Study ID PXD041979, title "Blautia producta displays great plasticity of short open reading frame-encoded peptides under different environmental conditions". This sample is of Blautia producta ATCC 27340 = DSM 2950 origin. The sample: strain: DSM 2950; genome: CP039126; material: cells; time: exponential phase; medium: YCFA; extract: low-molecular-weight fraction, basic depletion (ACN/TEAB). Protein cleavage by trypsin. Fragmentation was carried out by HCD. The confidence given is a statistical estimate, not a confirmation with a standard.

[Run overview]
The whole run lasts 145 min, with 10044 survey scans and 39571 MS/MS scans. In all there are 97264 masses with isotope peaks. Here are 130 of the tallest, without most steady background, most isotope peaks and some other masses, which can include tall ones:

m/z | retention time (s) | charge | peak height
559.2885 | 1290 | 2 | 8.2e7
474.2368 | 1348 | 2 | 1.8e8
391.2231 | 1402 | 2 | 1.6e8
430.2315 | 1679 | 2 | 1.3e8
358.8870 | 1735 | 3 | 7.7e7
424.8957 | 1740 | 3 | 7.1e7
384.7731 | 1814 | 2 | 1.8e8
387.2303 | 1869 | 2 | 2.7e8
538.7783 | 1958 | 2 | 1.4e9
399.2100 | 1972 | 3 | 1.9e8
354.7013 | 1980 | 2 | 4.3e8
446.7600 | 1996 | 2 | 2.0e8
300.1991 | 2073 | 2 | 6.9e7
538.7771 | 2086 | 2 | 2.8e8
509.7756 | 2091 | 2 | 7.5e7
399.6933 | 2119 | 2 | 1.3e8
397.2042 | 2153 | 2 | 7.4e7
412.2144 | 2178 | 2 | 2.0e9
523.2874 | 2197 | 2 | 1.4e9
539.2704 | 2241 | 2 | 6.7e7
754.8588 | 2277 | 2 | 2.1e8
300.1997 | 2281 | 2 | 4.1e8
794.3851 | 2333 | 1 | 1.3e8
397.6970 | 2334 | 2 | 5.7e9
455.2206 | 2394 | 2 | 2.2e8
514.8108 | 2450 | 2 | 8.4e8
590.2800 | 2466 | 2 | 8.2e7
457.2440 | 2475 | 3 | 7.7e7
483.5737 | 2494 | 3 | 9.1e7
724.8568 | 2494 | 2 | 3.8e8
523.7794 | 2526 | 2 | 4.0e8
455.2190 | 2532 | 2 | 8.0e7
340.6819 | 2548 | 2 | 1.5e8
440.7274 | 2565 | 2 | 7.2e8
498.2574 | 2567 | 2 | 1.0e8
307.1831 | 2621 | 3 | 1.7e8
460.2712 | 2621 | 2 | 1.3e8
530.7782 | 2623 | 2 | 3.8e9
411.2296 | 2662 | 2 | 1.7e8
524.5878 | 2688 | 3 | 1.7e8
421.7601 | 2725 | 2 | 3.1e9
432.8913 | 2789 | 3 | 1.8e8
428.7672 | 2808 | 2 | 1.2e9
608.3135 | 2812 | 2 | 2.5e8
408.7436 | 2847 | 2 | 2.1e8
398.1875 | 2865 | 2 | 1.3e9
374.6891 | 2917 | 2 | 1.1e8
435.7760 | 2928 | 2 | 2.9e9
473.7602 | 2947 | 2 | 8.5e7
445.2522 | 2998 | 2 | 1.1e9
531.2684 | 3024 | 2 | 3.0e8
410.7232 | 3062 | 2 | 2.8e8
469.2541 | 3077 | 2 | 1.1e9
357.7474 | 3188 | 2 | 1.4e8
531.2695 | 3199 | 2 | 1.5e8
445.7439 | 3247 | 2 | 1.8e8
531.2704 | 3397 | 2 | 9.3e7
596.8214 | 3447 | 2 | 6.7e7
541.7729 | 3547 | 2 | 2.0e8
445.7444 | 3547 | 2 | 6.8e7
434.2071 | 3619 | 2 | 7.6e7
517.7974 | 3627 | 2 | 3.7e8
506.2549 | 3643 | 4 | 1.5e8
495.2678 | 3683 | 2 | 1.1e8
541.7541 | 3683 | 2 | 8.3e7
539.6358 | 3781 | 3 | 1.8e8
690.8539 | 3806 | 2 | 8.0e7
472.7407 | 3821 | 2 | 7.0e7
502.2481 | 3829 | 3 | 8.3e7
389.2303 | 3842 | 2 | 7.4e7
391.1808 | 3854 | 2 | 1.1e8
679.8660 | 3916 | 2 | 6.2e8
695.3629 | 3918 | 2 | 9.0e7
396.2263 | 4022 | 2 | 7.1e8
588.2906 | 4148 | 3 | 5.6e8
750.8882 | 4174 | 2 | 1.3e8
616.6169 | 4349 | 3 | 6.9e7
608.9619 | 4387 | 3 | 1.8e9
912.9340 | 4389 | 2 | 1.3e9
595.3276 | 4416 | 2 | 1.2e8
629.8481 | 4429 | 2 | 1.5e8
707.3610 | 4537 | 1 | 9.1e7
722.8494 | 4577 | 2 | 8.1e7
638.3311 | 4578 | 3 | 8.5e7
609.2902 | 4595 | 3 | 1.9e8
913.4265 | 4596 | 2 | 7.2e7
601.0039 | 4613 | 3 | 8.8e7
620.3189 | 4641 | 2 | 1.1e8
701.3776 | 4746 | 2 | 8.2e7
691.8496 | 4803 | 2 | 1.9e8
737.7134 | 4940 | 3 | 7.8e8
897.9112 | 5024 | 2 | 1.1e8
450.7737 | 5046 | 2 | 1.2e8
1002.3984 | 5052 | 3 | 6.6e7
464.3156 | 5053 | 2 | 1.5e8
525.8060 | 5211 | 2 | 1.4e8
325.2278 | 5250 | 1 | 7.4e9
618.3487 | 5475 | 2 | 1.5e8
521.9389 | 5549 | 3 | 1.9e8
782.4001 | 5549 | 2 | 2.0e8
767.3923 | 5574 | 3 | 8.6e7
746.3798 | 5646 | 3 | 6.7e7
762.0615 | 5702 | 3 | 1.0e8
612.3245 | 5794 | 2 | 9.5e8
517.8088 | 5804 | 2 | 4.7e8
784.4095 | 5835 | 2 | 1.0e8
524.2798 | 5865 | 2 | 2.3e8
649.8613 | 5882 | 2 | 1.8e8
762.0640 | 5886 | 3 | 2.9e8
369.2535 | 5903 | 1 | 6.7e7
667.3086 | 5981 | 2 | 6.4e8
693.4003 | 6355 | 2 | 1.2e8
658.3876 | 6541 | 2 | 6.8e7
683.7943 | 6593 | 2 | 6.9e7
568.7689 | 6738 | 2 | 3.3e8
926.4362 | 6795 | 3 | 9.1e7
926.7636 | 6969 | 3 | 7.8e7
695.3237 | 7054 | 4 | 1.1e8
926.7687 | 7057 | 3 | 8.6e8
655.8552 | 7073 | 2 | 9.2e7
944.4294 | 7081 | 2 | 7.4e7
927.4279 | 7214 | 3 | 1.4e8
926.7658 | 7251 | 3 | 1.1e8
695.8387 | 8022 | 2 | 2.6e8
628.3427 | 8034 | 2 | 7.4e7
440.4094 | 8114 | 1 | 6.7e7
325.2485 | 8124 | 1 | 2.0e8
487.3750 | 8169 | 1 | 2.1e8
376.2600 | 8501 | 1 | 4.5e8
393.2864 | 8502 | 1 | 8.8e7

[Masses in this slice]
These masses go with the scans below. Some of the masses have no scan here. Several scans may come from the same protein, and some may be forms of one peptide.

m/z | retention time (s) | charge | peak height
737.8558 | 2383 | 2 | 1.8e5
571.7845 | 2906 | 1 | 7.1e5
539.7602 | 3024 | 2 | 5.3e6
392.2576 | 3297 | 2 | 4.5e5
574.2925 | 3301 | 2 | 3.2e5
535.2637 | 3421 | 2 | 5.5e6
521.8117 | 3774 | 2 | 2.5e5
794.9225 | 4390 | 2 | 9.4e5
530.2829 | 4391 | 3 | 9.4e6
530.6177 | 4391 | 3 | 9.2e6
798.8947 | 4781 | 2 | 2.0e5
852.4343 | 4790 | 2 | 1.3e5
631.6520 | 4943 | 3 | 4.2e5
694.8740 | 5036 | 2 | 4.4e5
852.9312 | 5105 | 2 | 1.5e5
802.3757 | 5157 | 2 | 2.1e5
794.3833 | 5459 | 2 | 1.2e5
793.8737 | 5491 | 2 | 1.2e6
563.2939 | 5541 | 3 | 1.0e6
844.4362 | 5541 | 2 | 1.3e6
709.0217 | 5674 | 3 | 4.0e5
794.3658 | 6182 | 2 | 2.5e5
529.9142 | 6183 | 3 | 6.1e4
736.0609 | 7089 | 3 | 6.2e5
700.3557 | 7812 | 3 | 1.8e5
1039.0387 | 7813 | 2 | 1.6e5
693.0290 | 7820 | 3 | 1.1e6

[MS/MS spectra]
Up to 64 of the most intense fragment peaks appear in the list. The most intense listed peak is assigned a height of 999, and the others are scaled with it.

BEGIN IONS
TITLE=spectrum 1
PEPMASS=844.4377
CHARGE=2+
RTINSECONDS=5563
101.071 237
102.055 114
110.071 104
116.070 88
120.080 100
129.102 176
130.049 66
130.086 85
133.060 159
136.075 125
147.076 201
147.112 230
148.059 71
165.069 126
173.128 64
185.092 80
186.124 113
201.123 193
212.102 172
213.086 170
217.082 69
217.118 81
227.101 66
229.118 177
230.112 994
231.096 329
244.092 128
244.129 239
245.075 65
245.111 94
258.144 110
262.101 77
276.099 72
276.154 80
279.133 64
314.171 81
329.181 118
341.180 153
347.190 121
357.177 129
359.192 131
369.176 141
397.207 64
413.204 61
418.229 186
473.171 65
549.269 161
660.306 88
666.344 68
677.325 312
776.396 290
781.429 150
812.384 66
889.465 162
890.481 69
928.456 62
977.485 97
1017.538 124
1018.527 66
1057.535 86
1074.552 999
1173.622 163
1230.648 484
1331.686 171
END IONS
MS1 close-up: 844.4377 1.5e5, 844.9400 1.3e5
Ion assignments:
101.071: immonium Q
102.055: immonium E
129.102: y1-H2O
130.086: y1-NH3
147.112: y1
201.123: a2
212.102: int. QT-H2O
229.118: b2
230.112: int. QT
244.092: int. DQ
258.144: y2-H2O
276.154: y2
329.181: a3
347.190: y3
357.177: b3
418.229: y4
549.269: y5
660.306: y6-NH3
666.344: y13 2+
677.325: y6
776.396: y7
889.465: y8
1017.538: y9
1057.535: y10-NH3
1074.552: y10
1173.622: y11
1230.648: y12
1331.686: y13
Possible sequences:
1. LDQTGVGQLVQMAAEK, probability 99%

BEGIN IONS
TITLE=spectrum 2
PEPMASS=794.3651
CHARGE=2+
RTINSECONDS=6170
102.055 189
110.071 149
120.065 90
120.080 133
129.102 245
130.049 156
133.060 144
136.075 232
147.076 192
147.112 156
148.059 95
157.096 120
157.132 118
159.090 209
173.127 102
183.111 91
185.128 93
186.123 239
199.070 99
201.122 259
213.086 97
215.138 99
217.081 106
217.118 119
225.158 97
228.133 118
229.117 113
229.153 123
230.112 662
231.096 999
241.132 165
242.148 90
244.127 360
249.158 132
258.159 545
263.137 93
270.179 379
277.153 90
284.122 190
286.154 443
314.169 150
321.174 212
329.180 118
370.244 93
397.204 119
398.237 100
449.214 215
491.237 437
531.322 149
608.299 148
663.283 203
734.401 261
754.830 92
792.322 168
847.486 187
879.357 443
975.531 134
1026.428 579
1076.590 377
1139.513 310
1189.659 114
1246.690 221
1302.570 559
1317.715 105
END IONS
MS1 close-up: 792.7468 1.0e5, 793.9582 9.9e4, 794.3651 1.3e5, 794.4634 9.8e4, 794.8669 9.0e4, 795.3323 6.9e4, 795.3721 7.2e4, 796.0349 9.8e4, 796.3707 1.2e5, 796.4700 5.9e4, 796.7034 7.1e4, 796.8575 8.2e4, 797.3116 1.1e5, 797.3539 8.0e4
Ion assignments:
102.055: immonium E
120.080: immonium F
136.075: immonium Y
159.090: immonium W
258.159: a2
286.154: b2
449.214: b3
491.237: y4
663.283: y6
792.322: y7
879.357: y8
1026.428: y9
1139.513: y10
1302.570: y11
Possible sequences:
1. WVYLFSEGN[+0.9840]ANMR, probability 98%

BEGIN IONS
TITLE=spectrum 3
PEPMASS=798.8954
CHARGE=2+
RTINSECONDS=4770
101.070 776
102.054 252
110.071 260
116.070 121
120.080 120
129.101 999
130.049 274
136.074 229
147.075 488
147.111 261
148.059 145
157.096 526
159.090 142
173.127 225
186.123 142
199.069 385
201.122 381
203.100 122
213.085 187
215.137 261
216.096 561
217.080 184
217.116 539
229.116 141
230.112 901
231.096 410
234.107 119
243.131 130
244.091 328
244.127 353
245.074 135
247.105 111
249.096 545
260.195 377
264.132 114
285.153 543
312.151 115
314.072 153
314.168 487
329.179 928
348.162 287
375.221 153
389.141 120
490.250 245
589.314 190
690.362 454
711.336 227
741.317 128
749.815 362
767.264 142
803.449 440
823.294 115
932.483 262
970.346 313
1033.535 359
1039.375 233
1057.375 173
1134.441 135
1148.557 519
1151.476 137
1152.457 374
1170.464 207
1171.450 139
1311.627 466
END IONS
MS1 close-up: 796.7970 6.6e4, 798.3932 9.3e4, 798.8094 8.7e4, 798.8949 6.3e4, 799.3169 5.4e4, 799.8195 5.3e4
Ion assignments:
101.070: immonium Q
102.054: immonium E
129.101: a2
136.074: immonium Y
147.111: y1
157.096: b2
260.195: y2
285.153: b3
375.221: y3
490.250: y4
589.314: y5
690.362: y6
711.336: y12-H2O 2+
803.449: y7
932.483: y8
1033.535: y9
1148.557: y10
1311.627: y11
Possible sequences:
1. GVQYDTELTVDDLK as its M+1 isotope, probability 99%

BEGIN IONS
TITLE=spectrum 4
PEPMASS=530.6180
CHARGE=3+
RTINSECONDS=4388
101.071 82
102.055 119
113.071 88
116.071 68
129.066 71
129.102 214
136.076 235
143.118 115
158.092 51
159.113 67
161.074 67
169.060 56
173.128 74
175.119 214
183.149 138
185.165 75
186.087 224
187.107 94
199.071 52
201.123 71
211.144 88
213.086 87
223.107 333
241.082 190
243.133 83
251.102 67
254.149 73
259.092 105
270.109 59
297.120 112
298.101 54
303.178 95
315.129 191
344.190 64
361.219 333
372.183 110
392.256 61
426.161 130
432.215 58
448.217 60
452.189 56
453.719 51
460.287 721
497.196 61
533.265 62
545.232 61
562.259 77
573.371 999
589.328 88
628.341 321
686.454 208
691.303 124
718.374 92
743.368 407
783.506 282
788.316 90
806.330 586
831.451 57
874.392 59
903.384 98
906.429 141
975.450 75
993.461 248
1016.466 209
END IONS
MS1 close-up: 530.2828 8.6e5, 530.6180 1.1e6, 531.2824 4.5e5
Ion assignments:
102.055: immonium E
158.092: y1-NH3
159.113: int. VS-CO
175.119: y1
183.149: int. PL-CO
187.107: int. VS
211.144: int. PL
213.086: int. DP
344.190: y3-NH3
361.219: y3
392.256: y7 2+
448.217: b4
460.287: y4
545.232: b5-NH3
562.259: b5
573.371: y5
686.454: y6
691.303: b6
783.506: y7
788.316: b7-H2O
806.330: b7
903.384: b8
1016.466: b9
Possible sequences:
1. KFGDNEDPLLVSVR as its M+1 isotope, probability 99%

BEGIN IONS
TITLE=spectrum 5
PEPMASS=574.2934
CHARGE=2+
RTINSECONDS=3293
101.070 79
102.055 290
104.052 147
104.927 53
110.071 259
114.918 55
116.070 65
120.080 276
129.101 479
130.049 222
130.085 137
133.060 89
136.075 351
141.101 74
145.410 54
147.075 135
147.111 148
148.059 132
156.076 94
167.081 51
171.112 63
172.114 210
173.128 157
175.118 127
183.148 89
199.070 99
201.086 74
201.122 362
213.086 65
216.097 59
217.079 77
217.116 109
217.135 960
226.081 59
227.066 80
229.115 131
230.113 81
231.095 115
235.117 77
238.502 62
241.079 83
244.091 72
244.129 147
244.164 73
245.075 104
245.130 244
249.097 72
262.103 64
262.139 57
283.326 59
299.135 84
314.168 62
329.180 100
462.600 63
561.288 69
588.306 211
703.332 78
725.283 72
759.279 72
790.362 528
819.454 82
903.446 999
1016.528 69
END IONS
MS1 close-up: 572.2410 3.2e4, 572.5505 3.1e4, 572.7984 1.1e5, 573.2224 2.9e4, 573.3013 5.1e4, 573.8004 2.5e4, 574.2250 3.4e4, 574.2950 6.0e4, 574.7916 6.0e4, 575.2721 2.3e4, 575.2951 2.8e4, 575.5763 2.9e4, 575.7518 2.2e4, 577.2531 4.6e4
Ion assignments:
102.055: immonium E
104.052: immonium M
175.118: y1
217.135: a2
245.130: b2
588.306: y5
703.332: y6
790.362: y7
903.446: y8
1016.528: y9
Possible sequences:
1. MILSDNVEAR, probability 95%

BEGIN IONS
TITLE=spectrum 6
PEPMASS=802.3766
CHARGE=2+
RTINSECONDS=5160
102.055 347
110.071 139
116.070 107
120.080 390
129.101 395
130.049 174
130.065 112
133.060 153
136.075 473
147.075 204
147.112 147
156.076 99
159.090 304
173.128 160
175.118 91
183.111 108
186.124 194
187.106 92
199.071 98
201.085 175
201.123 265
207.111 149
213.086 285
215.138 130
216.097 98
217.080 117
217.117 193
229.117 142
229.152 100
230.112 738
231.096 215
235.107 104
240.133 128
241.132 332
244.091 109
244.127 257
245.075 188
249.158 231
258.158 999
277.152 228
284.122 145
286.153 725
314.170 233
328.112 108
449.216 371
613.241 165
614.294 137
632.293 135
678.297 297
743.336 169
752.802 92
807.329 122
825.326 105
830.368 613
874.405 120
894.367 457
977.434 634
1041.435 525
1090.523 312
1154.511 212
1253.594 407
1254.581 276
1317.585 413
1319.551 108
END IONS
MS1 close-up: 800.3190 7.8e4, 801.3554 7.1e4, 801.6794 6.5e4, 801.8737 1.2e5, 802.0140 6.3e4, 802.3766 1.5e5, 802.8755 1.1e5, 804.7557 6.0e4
Ion assignments:
102.055: immonium E
120.080: immonium F
136.075: immonium Y
159.090: immonium W
175.118: y1
258.158: a2
286.153: b2
449.216: b3
614.294: y6-CH4SO
678.297: y6
743.336: y7-CH4SO
807.329: y7
830.368: y8-CH4SO
894.367: y8
977.434: y9-CH4SO
1041.435: y9
1090.523: y10-CH4SO
1154.511: y10
1317.585: y11
Possible sequences:
1. WVYLFSEGNANM[+15.9949]R as its M+1 isotope, probability 99%

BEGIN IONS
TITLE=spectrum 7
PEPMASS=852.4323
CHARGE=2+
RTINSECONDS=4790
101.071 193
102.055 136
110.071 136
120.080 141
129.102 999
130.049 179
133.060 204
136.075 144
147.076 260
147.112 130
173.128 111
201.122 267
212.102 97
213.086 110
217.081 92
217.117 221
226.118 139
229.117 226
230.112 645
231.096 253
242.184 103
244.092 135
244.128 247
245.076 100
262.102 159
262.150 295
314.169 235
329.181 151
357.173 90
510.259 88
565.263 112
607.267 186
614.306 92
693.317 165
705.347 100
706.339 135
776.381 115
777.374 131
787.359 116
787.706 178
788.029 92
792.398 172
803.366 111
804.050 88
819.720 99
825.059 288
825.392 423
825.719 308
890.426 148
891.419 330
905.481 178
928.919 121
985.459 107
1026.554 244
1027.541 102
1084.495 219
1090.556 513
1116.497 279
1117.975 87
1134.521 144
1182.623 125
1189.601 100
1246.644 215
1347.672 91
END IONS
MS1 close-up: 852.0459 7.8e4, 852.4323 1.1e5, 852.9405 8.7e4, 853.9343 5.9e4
Relative to scan 1, the neutral mass is about 15.99 Da heavier. The peaks in common include that scan's b2, b3 and y1. Moved by the same mass: that scan's y5 to 565.263, y6 to 693.317, y7 to 792.398, y10 to 1090.556, y12 to 1246.644.
Ion assignments:
101.071: immonium Q
102.055: immonium E
129.102: y1-H2O
147.112: y1
201.122: a2
229.117: b2
329.181: a3
357.173: b3
565.263: y5
614.306: b6
693.317: y6
792.398: y7
905.481: y8
1026.554: y10-CH4SO
1090.556: y10
1246.644: y12
1347.672: y13
Possible sequences:
1. LDQTGVGQLVQM[+15.9949]AAEK, probability 99%

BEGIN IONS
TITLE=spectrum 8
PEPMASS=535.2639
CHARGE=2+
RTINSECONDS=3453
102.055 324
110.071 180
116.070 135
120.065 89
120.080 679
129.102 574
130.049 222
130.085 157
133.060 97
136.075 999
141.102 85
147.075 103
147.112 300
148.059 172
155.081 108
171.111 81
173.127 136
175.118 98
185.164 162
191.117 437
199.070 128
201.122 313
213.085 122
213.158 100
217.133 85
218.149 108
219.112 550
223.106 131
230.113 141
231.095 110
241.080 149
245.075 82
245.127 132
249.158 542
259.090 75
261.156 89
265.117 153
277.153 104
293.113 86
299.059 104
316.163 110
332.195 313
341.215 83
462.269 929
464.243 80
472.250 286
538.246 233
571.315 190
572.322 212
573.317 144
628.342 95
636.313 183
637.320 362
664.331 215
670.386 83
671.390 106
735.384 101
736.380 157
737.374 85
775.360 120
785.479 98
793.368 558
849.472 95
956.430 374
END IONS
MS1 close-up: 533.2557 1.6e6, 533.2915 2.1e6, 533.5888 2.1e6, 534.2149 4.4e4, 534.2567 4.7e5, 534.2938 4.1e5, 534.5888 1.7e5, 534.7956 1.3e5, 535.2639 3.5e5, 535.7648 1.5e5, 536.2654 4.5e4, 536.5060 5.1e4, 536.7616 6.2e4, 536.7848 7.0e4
Ion assignments:
102.055: immonium E
120.080: immonium F
129.102: y1-H2O
130.085: y1-NH3
136.075: immonium Y
147.112: y1
201.122: y2-NH3
218.149: y2
249.158: a2
277.153: b2
316.163: int. PFA
462.269: y4
664.331: y6
775.360: y7-H2O
793.368: y7
956.430: y8
Possible sequences:
1. IYESDPFAK, probability 99%

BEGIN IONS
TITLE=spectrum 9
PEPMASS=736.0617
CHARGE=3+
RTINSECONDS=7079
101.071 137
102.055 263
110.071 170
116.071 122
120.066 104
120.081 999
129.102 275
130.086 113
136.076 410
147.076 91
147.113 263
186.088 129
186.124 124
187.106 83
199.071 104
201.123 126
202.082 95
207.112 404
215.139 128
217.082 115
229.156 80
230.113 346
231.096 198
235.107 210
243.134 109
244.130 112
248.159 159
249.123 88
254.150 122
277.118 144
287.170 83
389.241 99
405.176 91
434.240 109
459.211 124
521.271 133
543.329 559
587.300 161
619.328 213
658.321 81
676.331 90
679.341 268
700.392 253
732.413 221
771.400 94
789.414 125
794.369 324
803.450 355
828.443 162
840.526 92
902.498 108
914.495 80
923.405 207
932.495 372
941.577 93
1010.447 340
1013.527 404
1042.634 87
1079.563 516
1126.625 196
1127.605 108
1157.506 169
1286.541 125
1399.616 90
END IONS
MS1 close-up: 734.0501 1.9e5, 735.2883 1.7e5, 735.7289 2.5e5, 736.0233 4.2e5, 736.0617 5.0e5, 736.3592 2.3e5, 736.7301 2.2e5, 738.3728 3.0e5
Ion assignments:
101.071: immonium Q
102.055: immonium E
120.081: immonium F
129.102: y1-H2O
130.086: y1-NH3
147.113: y1
389.241: y3
459.211: int. ISEE
587.300: b5
619.328: y5
700.392: b6
732.413: y6
803.450: y7
828.443: b7
914.495: y8-H2O
932.495: y8
1013.527: b9
1079.563: y9
1126.625: b10
Possible sequences:
1. KISEEIQGQIFEALTELEK as its M+1 isotope, probability 99%

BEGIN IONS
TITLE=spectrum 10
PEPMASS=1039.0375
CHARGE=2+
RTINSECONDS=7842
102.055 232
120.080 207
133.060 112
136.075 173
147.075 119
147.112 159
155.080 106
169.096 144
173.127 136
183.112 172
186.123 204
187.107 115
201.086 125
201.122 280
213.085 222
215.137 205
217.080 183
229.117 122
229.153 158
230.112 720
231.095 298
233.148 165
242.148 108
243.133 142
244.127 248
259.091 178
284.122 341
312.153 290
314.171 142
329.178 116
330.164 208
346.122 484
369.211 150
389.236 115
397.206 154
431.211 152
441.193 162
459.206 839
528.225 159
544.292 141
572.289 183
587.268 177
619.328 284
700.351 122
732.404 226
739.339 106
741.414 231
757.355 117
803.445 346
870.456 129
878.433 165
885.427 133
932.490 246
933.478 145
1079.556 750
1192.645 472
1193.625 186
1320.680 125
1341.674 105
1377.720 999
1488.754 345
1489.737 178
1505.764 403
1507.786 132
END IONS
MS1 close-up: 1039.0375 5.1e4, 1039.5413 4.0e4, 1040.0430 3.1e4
Ion assignments:
102.055: immonium E
120.080: immonium F
147.112: y1
173.127: a2
183.112: b2-H2O
201.086: int. EA
201.122: b2
213.085: int. TE-H2O
215.137: int. LT
217.080: int. SE
231.095: int. TE
242.148: int. IQ
243.133: int. EI
259.091: int. EE
312.153: b3-H2O
314.171: int. EAL
330.164: b3
346.122: int. SEE
389.236: y3
431.211: a4
441.193: b4-H2O
459.206: b4
544.292: a5
572.289: b5
619.328: y5
700.351: b6
732.404: y6
803.445: y7
885.427: b8
932.490: y8
1079.556: y9
1192.645: y10
1320.680: y11
1377.720: y12
1488.754: y13-NH3
1505.764: y13
Possible sequences:
1. ISEEIQGQIFEALTELEK, probability 99%

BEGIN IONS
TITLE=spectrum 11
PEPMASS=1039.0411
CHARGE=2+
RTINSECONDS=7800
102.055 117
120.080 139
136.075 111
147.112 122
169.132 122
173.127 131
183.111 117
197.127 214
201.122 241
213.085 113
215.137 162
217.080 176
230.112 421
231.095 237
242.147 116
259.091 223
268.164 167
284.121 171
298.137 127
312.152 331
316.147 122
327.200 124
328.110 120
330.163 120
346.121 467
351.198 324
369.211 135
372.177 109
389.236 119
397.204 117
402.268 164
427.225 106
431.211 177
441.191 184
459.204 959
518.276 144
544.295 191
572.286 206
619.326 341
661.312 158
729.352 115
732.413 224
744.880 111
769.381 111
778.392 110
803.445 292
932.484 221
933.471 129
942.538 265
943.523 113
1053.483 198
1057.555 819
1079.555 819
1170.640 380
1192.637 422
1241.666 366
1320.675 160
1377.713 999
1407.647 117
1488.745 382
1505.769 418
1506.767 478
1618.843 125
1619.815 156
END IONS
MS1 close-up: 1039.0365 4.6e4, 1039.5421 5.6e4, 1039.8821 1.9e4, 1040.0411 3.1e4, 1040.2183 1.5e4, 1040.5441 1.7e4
Same precursor as scan 10. The peaks in common include that scan's y5, y6, y7, y8, y9, y10, y12 and y13.
Ion assignments:
102.055: immonium E
120.080: immonium F
147.112: y1
173.127: a2
183.111: b2-H2O
197.127: int. LT-H2O
201.122: b2
213.085: int. TE-H2O
215.137: int. LT
217.080: int. SE
231.095: int. TE
242.147: int. IQ
259.091: int. EE
312.152: b3-H2O
328.110: int. SEE-H2O
330.163: b3
346.121: int. SEE
389.236: y3
427.225: int. IQGQ
431.211: a4
441.191: b4-H2O
459.204: b4
518.276: y4
544.295: a5
572.286: b5
619.326: y5
732.413: y6
744.880: y13-NH3 2+
803.445: y7
932.484: y8
1079.555: y9
1192.637: y10
1377.713: y12
1488.745: y13-NH3
1505.769: y13
1506.767: y13 isotope
1618.843: y14
Possible sequences:
1. ISEEIQGQIFEALTELEK, probability 99%

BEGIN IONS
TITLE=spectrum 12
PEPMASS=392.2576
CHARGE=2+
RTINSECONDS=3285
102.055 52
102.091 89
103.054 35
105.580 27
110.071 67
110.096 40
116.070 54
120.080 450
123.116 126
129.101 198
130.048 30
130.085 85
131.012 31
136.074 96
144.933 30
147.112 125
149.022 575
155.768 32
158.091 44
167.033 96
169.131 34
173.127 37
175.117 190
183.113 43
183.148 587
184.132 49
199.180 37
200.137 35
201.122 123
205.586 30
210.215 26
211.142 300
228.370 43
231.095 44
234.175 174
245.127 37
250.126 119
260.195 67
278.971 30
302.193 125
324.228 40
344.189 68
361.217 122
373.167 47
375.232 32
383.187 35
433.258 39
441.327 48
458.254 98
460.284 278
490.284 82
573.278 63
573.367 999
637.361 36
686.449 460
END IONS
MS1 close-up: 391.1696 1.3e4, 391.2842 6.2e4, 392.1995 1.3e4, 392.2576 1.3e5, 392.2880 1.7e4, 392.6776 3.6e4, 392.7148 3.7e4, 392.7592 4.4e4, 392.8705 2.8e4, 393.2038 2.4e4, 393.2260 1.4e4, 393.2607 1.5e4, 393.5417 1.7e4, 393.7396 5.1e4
Ion assignments:
158.091: y1-NH3
175.117: y1
183.148: a2
211.142: b2
324.228: b3
344.189: y3-NH3
361.217: y3
460.284: y4
573.367: y5
686.449: y6
Possible sequences:
1. PLLVSVR, probability 98%

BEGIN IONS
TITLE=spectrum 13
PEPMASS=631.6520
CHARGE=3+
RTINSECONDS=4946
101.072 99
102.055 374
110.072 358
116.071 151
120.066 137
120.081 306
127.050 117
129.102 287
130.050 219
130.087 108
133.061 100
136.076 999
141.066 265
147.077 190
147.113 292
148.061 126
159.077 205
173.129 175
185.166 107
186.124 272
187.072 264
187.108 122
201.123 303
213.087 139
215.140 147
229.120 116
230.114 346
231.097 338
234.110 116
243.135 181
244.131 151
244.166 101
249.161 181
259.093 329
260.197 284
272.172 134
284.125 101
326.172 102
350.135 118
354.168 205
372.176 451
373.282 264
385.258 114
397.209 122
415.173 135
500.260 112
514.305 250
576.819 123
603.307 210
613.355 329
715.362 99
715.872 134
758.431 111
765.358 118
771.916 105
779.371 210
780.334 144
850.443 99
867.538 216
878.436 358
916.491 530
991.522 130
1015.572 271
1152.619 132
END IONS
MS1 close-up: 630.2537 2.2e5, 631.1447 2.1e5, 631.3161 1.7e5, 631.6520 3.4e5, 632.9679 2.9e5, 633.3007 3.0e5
Ion assignments:
102.055: immonium E
110.072: immonium H
136.076: immonium Y
159.077: a2
187.072: b2
272.172: y2
350.135: b3
385.258: y3
415.173: int. NYH
514.305: y4
576.819: y10 2+
715.362: y12 2+
758.431: y6
771.916: y13 2+
916.491: y8
1015.572: y9
1152.619: y10
Possible sequences:
1. GEYINYHVGTMIEIPR as its M+1 isotope, probability 99%

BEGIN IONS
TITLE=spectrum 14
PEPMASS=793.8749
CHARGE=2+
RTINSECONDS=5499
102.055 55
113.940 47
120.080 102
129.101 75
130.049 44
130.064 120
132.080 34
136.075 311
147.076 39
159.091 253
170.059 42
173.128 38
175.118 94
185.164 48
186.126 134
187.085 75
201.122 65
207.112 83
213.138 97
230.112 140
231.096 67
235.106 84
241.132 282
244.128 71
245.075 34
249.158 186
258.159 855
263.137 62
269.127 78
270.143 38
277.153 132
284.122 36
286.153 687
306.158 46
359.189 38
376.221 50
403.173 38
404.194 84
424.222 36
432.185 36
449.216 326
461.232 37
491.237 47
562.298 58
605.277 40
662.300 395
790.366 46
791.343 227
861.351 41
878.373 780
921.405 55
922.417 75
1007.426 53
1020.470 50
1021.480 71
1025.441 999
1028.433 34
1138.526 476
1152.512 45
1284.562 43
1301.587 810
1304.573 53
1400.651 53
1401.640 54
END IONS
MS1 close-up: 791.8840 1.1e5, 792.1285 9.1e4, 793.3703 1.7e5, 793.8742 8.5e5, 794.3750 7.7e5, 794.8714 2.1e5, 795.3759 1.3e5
Compared with scan 2, the neutral mass is about 0.98 Da lighter. Shared peaks include scan 2's b2, b3 and y4. Shifted by that mass: that scan's y6 to 662.300, y7 to 791.343, y8 to 878.373, y9 to 1025.441, y10 to 1138.526.
Ion assignments:
102.055: immonium E
120.080: immonium F
136.075: immonium Y
159.091: immonium W
175.118: y1
207.112: int. FS-CO
235.106: int. FS
249.158: int. YL-CO
258.159: a2
263.137: int. VY
277.153: int. YL
286.153: b2
306.158: y2
376.221: int. VYL
403.173: y3-NH3
424.222: int. YLF
449.216: b3
491.237: y4
562.298: b4
605.277: y5
662.300: y6
791.343: y7
861.351: y8-NH3
878.373: y8
1007.426: y9-H2O
1025.441: y9
1138.526: y10
1284.562: y11-NH3
1301.587: y11
1400.651: y12
Possible sequences:
1. WVYLFSEGNANMR, probability 99%

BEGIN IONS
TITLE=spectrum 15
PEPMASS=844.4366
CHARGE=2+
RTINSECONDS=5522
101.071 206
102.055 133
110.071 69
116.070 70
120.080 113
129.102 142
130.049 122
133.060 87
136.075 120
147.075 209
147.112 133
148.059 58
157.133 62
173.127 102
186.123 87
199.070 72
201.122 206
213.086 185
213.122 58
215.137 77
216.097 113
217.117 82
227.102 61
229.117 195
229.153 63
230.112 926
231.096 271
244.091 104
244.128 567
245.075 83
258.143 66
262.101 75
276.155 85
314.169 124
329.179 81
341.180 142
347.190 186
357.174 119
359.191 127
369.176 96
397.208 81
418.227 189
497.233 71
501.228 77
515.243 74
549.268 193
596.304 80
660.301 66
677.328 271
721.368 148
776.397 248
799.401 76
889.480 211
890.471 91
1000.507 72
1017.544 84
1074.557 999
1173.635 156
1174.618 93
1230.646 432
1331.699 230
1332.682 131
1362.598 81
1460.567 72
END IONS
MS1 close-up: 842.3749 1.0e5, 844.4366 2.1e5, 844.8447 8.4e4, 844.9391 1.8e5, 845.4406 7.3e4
Same precursor as scan 1. Recurring here: scan 1's y6, y7, y8, y9, y10, y11, y12 and y13.
Ion assignments:
101.071: immonium Q
102.055: immonium E
129.102: y1-H2O
147.112: y1
201.122: a2
216.097: int. DQ-CO
229.117: b2
230.112: int. QT
244.091: int. DQ
258.143: y2-H2O
276.155: y2
329.179: a3
347.190: y3
357.174: b3
418.227: y4
497.233: b5-H2O
515.243: b5
549.268: y5
596.304: b6-H2O
660.301: y6-NH3
677.328: y6
721.368: y14-H2O 2+
776.397: y7
799.401: b8
889.480: y8
1000.507: y9-NH3
1017.544: y9
1074.557: y10
1173.635: y11
1230.646: y12
1331.699: y13
Possible sequences:
1. LDQTGVGQLVQMAAEK, probability 99%

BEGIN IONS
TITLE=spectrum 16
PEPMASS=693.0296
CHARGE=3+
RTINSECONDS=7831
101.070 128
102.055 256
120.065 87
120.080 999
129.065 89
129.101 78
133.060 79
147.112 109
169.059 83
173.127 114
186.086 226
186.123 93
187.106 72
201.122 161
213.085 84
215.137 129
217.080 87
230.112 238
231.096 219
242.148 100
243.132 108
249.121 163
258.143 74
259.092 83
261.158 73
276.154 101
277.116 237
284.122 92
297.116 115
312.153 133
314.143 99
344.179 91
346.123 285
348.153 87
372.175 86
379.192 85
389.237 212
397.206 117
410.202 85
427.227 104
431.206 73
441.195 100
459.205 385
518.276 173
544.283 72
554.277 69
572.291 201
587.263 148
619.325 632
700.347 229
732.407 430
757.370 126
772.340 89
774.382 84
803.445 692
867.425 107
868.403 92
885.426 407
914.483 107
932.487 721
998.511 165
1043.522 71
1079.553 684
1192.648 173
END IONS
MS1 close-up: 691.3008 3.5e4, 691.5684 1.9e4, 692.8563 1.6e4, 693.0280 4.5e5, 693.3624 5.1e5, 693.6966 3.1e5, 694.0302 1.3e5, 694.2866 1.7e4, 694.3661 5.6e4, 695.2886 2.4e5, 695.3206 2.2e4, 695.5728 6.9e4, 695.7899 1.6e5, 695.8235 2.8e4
The same neutral mass as scan 11, in a different charge state. Recurring here: scan 11's y3, y4, y5, y6, y7, y8, y9 and y10.
Ion assignments:
101.070: immonium Q
102.055: immonium E
120.080: immonium F
129.101: y1-H2O
147.112: y1
173.127: a2
186.086: int. QG
201.122: b2
213.085: int. TE-H2O
215.137: int. LT
217.080: int. SE
231.096: int. TE
242.148: int. IQ
243.132: int. EI
249.121: int. FE-CO
258.143: y2-H2O
259.092: int. EE
261.158: int. IF
276.154: y2
277.116: int. FE
312.153: b3-H2O
314.143: int. QGQ
344.179: int. LTE
346.123: int. SEE
348.153: int. FEA
372.175: int. EEI
389.237: y3
427.227: int. IQGQ
441.195: b4-H2O
459.205: b4
518.276: y4
554.277: b5-H2O
572.291: b5
619.325: y5
700.347: b6
732.407: y6
757.370: b7
803.445: y7
868.403: b8-NH3
885.426: b8
914.483: y8-H2O
932.487: y8
998.511: b9
1079.553: y9
1192.648: y10
Possible sequences:
1. ISEEIQGQIFEALTELEK, probability 99%

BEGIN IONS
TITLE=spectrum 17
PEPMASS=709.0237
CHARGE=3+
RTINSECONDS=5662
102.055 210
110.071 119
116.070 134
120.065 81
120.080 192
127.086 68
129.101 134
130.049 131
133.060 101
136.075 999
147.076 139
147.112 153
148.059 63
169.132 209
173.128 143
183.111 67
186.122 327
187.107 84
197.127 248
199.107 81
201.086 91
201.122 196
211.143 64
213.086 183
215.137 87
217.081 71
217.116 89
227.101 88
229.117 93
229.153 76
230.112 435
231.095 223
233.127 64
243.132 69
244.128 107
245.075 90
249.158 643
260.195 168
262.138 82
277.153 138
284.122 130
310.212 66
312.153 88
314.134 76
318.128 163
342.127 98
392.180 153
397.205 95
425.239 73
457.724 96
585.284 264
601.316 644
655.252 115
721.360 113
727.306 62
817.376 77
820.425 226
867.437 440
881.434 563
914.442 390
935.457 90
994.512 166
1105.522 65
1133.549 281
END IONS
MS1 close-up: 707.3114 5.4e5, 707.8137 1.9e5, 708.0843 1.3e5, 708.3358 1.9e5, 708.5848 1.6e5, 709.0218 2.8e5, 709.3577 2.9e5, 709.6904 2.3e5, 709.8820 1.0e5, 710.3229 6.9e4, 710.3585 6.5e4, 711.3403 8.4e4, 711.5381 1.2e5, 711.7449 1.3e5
Ion assignments:
102.055: immonium E
110.071: immonium H
120.080: immonium F
129.101: y1-H2O
136.075: immonium Y
147.112: y1
249.158: a2
260.195: y2
277.153: b2
314.134: int. PTD
342.127: int. DPE
392.180: b3
457.724: y8 2+
601.316: y5
655.252: int. PTDPED
721.360: int. PPLHEF
867.437: y15 2+
914.442: y8
Possible sequences:
1. YLDPPLHEFVPTDPEDIK, probability 90%

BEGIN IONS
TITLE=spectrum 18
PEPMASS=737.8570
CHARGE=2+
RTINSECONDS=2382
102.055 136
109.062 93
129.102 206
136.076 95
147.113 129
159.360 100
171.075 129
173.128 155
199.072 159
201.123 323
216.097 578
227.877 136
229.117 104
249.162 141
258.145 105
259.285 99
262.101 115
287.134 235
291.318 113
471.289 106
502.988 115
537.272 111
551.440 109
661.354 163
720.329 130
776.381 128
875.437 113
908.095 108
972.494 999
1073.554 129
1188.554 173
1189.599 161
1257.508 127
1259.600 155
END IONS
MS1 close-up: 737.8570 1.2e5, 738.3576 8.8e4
Ion assignments:
102.055: immonium E
129.102: y1-H2O
147.113: y1
199.072: b2-NH3
216.097: b2
287.134: b3
537.272: y10 2+
661.354: y6
776.381: y7
875.437: y8
972.494: y9
1073.554: y10
1188.554: y11
1259.600: y12
Possible sequences:
1. TNADTPVDTENAVK, probability 99%

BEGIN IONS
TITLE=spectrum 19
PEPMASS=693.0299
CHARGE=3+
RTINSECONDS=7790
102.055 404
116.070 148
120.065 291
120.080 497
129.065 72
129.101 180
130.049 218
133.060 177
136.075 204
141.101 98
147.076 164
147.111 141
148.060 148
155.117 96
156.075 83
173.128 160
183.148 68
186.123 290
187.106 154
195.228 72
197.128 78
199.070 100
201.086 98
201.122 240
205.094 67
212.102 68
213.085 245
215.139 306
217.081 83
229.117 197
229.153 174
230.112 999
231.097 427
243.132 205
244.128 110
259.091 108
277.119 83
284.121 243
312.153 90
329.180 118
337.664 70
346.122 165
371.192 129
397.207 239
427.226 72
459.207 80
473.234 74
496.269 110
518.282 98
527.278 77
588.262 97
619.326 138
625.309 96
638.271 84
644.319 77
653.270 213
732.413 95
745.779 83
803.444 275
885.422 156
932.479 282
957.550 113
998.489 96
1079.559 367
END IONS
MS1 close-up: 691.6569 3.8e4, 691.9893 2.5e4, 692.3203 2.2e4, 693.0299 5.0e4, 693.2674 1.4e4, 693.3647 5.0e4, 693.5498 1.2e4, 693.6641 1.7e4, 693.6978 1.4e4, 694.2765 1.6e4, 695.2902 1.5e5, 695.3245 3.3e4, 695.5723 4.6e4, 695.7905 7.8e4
Same neutral mass as scan 11, in a different charge state and at about the same time. Recurring here: scan 11's b4, y1, y4, y5, y6, y7, y8 and y9.
Ion assignments:
102.055: immonium E
120.080: immonium F
129.101: y1-H2O
147.111: y1
173.128: a2
201.122: b2
312.153: b3-H2O
346.122: int. SEE
371.192: int. EIQ
427.226: int. IQGQ
459.207: b4
518.282: y4
619.326: y5
732.413: y6
803.444: y7
885.422: b8
932.479: y8
998.489: b9
1079.559: y9
Possible sequences:
1. ISEEIQGQIFEALTELEK, probability 99%

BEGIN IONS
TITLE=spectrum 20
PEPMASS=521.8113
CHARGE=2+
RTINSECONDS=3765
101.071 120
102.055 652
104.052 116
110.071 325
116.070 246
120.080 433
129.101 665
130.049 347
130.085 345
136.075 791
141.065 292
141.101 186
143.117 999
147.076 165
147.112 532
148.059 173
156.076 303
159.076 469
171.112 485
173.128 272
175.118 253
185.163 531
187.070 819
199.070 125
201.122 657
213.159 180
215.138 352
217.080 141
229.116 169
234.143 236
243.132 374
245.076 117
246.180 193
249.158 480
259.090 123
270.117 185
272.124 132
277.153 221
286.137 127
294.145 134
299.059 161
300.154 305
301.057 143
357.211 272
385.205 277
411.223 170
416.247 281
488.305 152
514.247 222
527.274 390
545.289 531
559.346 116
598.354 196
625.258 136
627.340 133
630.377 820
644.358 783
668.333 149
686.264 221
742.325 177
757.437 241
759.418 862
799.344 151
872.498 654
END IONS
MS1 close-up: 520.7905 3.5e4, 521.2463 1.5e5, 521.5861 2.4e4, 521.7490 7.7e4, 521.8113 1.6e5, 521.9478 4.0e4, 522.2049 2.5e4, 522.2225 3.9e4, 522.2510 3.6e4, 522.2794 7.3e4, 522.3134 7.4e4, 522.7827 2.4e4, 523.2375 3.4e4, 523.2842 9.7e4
Ion assignments:
102.055: immonium E
129.101: y1-H2O
130.085: y1-NH3
143.117: a2
147.112: y1
171.112: b2
246.180: y2
272.124: int. EAA
357.211: y3-H2O
385.205: int. IEAA
488.305: y4
559.346: y5
630.377: y6
759.418: y7
872.498: y8
Possible sequences:
1. AVIEAAIEVK, probability 99%

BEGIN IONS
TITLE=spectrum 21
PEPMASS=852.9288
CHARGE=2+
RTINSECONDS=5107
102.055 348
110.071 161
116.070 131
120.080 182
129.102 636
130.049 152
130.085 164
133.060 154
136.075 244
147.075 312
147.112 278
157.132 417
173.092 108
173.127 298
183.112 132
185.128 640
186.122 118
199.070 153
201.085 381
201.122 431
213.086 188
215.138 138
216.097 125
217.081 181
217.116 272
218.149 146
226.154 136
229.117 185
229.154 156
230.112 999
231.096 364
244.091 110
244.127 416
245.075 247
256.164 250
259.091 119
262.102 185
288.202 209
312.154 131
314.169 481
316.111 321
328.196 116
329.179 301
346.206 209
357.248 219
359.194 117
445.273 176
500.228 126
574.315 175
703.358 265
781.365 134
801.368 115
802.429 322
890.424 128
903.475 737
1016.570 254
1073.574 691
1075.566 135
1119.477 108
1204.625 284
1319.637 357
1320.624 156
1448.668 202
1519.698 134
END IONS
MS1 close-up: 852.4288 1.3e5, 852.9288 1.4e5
Ion assignments:
102.055: immonium E
129.102: y1-H2O
130.085: y1-NH3
147.112: y1
157.132: a2
173.092: int. AE-CO
185.128: b2
201.085: int. AE
201.122: y2-NH3
215.138: int. LT
217.081: int. ED-CO
218.149: y2
229.117: int. VE
231.096: int. EE-CO
245.075: int. ED
256.164: b3
259.091: int. EE
314.169: int. LAE
316.111: int. AED
328.196: y3-H2O
329.179: y3-NH3
346.206: y3
445.273: y4
500.228: b5
574.315: y5
703.358: y6
801.368: b8
802.429: y7
903.475: y8
1016.570: y9
1073.574: y10
1204.625: y11
1319.637: y12
1448.668: y13
1519.698: y14
Possible sequences:
1. ALAEDMGLTVEEVQAK as its M+1 isotope, probability 99%

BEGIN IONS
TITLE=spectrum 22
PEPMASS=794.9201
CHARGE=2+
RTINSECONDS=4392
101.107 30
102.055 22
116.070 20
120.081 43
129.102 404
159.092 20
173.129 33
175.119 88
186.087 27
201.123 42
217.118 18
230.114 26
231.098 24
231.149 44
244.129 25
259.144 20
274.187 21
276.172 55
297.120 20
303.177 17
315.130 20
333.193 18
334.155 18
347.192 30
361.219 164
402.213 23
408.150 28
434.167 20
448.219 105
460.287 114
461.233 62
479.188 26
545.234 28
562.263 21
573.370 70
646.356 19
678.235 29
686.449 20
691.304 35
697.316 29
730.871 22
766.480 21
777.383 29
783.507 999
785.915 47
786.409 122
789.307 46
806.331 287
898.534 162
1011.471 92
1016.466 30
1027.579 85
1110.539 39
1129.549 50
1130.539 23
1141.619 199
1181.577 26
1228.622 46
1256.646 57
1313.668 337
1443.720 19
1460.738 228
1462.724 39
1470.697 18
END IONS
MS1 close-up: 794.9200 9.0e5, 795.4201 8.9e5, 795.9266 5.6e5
Compared with scan 12, the neutral mass is about 805.33 Da heavier. The peaks in common include that scan's y1, y3, y4, y5 and y6. Moved by the same mass: scan 12's b2 to 1016.466 (b9 here), b3 to 1129.549 (b10 here).
Ion assignments:
101.107: a1
102.055: immonium E
120.081: immonium F
175.119: y1
259.144: b2-NH3
274.187: y2
276.172: b2
333.193: b3
361.219: y3
434.167: int. FGDN
448.219: b4
460.287: y4
545.234: b5-NH3
562.263: b5
573.370: y5
686.449: y6
691.304: b6
730.871: y13 2+
766.480: y7-NH3
783.507: y7
785.915: prec-H2O 2+
786.409: prec-NH3 2+
789.307: b7-NH3
806.331: b7
898.534: y8
1016.466: b9
1027.579: y9
1129.549: b10
1141.619: y10
1228.622: b11
1256.646: y11
1313.668: y12
1443.720: y13-NH3
1460.738: y13
Possible sequences:
1. KFGDNEDPLLVSVR, probability 99%

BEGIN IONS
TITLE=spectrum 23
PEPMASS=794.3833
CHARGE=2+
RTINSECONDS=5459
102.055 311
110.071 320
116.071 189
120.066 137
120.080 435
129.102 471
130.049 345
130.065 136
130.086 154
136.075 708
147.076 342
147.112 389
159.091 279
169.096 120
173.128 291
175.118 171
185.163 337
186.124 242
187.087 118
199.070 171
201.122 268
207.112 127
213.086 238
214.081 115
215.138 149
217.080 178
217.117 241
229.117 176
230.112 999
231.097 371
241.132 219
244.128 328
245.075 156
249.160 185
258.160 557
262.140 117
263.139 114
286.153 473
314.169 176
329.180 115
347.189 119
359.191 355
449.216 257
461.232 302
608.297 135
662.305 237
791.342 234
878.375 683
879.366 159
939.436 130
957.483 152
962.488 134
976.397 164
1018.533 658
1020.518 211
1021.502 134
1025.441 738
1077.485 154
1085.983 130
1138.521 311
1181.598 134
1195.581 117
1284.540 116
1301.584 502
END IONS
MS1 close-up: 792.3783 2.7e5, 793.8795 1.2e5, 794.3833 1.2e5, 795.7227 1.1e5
Ion assignments:
102.055: immonium E
120.080: immonium F
136.075: immonium Y
159.091: immonium W
175.118: y1
258.160: a2
286.153: b2
449.216: b3
662.305: y6
791.342: y7
878.375: y8
1025.441: y9
1138.521: y10
1301.584: y11
Possible sequences:
1. WVYLFSEGNANMR as its M+1 isotope, probability 90%

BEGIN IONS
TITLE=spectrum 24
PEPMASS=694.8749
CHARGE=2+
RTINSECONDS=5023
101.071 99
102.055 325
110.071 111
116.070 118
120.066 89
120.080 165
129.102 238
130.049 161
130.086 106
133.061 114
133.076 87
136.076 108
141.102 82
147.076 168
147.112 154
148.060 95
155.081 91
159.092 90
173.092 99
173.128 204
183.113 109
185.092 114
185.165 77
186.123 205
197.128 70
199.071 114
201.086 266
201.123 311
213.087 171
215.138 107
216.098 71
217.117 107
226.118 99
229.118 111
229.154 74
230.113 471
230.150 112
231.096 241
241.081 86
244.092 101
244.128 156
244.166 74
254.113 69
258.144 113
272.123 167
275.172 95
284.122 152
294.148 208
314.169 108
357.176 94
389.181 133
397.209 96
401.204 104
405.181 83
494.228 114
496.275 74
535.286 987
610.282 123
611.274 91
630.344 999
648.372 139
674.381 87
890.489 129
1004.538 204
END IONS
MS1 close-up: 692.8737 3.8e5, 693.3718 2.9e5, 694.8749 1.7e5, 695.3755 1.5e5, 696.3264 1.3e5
Ion assignments:
101.071: immonium Q
102.055: a1
129.102: y1-H2O
130.086: y1-NH3
136.076: immonium Y
147.112: y1
173.092: a2
201.086: b2
216.098: int. NE-CO
244.092: int. NE
244.128: a3
254.113: b3-H2O
258.144: y2-NH3
272.123: b3
275.172: y2
357.176: int. LNE
389.181: int. PYQ
535.286: y4
610.282: b6-H2O
630.344: y11 2+
648.372: y5
890.489: y7
1004.538: y8
Possible sequences:
1. EAALNELIPYQK, probability 99%

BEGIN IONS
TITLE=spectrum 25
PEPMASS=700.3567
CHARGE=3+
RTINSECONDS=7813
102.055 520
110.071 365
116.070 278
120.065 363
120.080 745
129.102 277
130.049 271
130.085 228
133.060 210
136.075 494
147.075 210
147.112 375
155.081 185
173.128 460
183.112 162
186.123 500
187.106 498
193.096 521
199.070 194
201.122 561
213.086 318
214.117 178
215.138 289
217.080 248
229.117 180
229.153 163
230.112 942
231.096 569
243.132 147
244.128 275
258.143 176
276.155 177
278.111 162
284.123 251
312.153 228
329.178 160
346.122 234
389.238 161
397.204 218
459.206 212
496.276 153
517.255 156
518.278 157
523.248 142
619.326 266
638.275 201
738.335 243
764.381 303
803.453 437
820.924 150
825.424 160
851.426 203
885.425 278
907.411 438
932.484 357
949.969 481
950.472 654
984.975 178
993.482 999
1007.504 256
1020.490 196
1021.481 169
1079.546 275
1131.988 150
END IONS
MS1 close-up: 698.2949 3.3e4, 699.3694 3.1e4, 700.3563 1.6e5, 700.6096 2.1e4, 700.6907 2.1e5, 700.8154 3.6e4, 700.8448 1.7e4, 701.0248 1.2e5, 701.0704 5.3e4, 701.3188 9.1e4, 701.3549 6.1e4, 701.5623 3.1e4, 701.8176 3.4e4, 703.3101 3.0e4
Ion assignments: nothing assigned
Possible sequences: none found

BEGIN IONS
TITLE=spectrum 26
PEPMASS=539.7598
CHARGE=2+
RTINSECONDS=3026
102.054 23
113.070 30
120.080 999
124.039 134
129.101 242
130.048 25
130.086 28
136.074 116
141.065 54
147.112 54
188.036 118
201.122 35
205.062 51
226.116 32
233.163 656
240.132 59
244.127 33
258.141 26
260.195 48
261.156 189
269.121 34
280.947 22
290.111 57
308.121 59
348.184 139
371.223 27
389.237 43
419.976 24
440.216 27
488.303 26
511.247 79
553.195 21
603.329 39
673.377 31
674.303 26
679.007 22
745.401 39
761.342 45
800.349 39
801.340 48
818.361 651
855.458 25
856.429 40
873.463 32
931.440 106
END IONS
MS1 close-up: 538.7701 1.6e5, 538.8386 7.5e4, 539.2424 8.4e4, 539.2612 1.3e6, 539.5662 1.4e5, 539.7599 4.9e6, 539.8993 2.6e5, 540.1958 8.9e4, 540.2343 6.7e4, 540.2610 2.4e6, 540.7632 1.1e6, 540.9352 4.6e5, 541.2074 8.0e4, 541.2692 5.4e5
Ion assignments:
120.080: immonium F
129.101: y1-H2O
130.086: y1-NH3
136.074: immonium Y
147.112: y1
233.163: a2
240.132: int. LGS-H2O
244.127: y2-NH3
258.141: int. LGS
261.156: b2
290.111: int. GSY-H2O
308.121: int. GSY
348.184: y3
511.247: y4
674.303: y5
761.342: y6
800.349: b7-H2O
801.340: y7-NH3
818.361: b7
931.440: y8
Possible sequences:
1. FLGSYYSNK, probability 90%

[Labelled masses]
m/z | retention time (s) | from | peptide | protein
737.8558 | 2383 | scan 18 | TNADTPVDTENAVK | ppdK
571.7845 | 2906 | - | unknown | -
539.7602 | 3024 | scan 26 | FLGSYYSNK | ppdK
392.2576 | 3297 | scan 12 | PLLVSVR | ppdK
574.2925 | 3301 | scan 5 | MILSDNVEAR | ppdK
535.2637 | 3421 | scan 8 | IYESDPFAK | ppdK
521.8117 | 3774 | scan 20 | AVIEAAIEVK | ppdK
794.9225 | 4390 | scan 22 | KFGDNEDPLLVSVR | ppdK
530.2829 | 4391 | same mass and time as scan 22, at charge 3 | KFGDNEDPLLVSVR | ppdK
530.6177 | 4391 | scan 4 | KFGDNEDPLLVSVR as its M+1 isotope | ppdK
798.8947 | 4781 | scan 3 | GVQYDTELTVDDLK as its M+1 isotope | ppdK
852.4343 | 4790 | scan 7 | LDQTGVGQLVQM[+15.9949]AAEK | ppdK
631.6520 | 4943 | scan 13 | GEYINYHVGTMIEIPR as its M+1 isotope | ppdK
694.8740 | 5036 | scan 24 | EAALNELIPYQK | ppdK
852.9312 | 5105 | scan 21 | ALAEDMGLTVEEVQAK as its M+1 isotope | ppdK
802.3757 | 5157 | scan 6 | WVYLFSEGNANM[+15.9949]R as its M+1 isotope | ppdK
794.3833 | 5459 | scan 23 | WVYLFSEGNANMR as its M+1 isotope | ppdK
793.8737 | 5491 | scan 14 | WVYLFSEGNANMR | ppdK
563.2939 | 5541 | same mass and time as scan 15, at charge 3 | LDQTGVGQLVQMAAEK | ppdK
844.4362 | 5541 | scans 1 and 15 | LDQTGVGQLVQMAAEK | ppdK
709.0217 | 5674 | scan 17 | YLDPPLHEFVPTDPEDIK | ppdK
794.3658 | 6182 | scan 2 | WVYLFSEGN[+0.9840]ANMR | ppdK
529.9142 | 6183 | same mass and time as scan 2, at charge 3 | WVYLFSEGN[+0.9840]ANMR | ppdK
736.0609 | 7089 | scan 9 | KISEEIQGQIFEALTELEK as its M+1 isotope | ppdK
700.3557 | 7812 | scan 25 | unknown | -
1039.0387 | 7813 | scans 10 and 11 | ISEEIQGQIFEALTELEK | ppdK
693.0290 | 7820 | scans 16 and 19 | ISEEIQGQIFEALTELEK | ppdK

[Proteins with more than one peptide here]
- Scans 1, 2, 3, 4, 5, 6, 7, 8, 9, 10, 11, 12, 13, 14, 15, 16, 17, 18, 19, 20, 21, 22, 23, 24 and 26: 16 peptides of Pyruvate, phosphate dikinase (ppdK, A0ABX6JF43). These scans cover residues 4-16, 56-74, 79-92, 164-177, 538-551, 578-599, 618-651, 683-692, 733-748 and 785-818 of its 874 residues.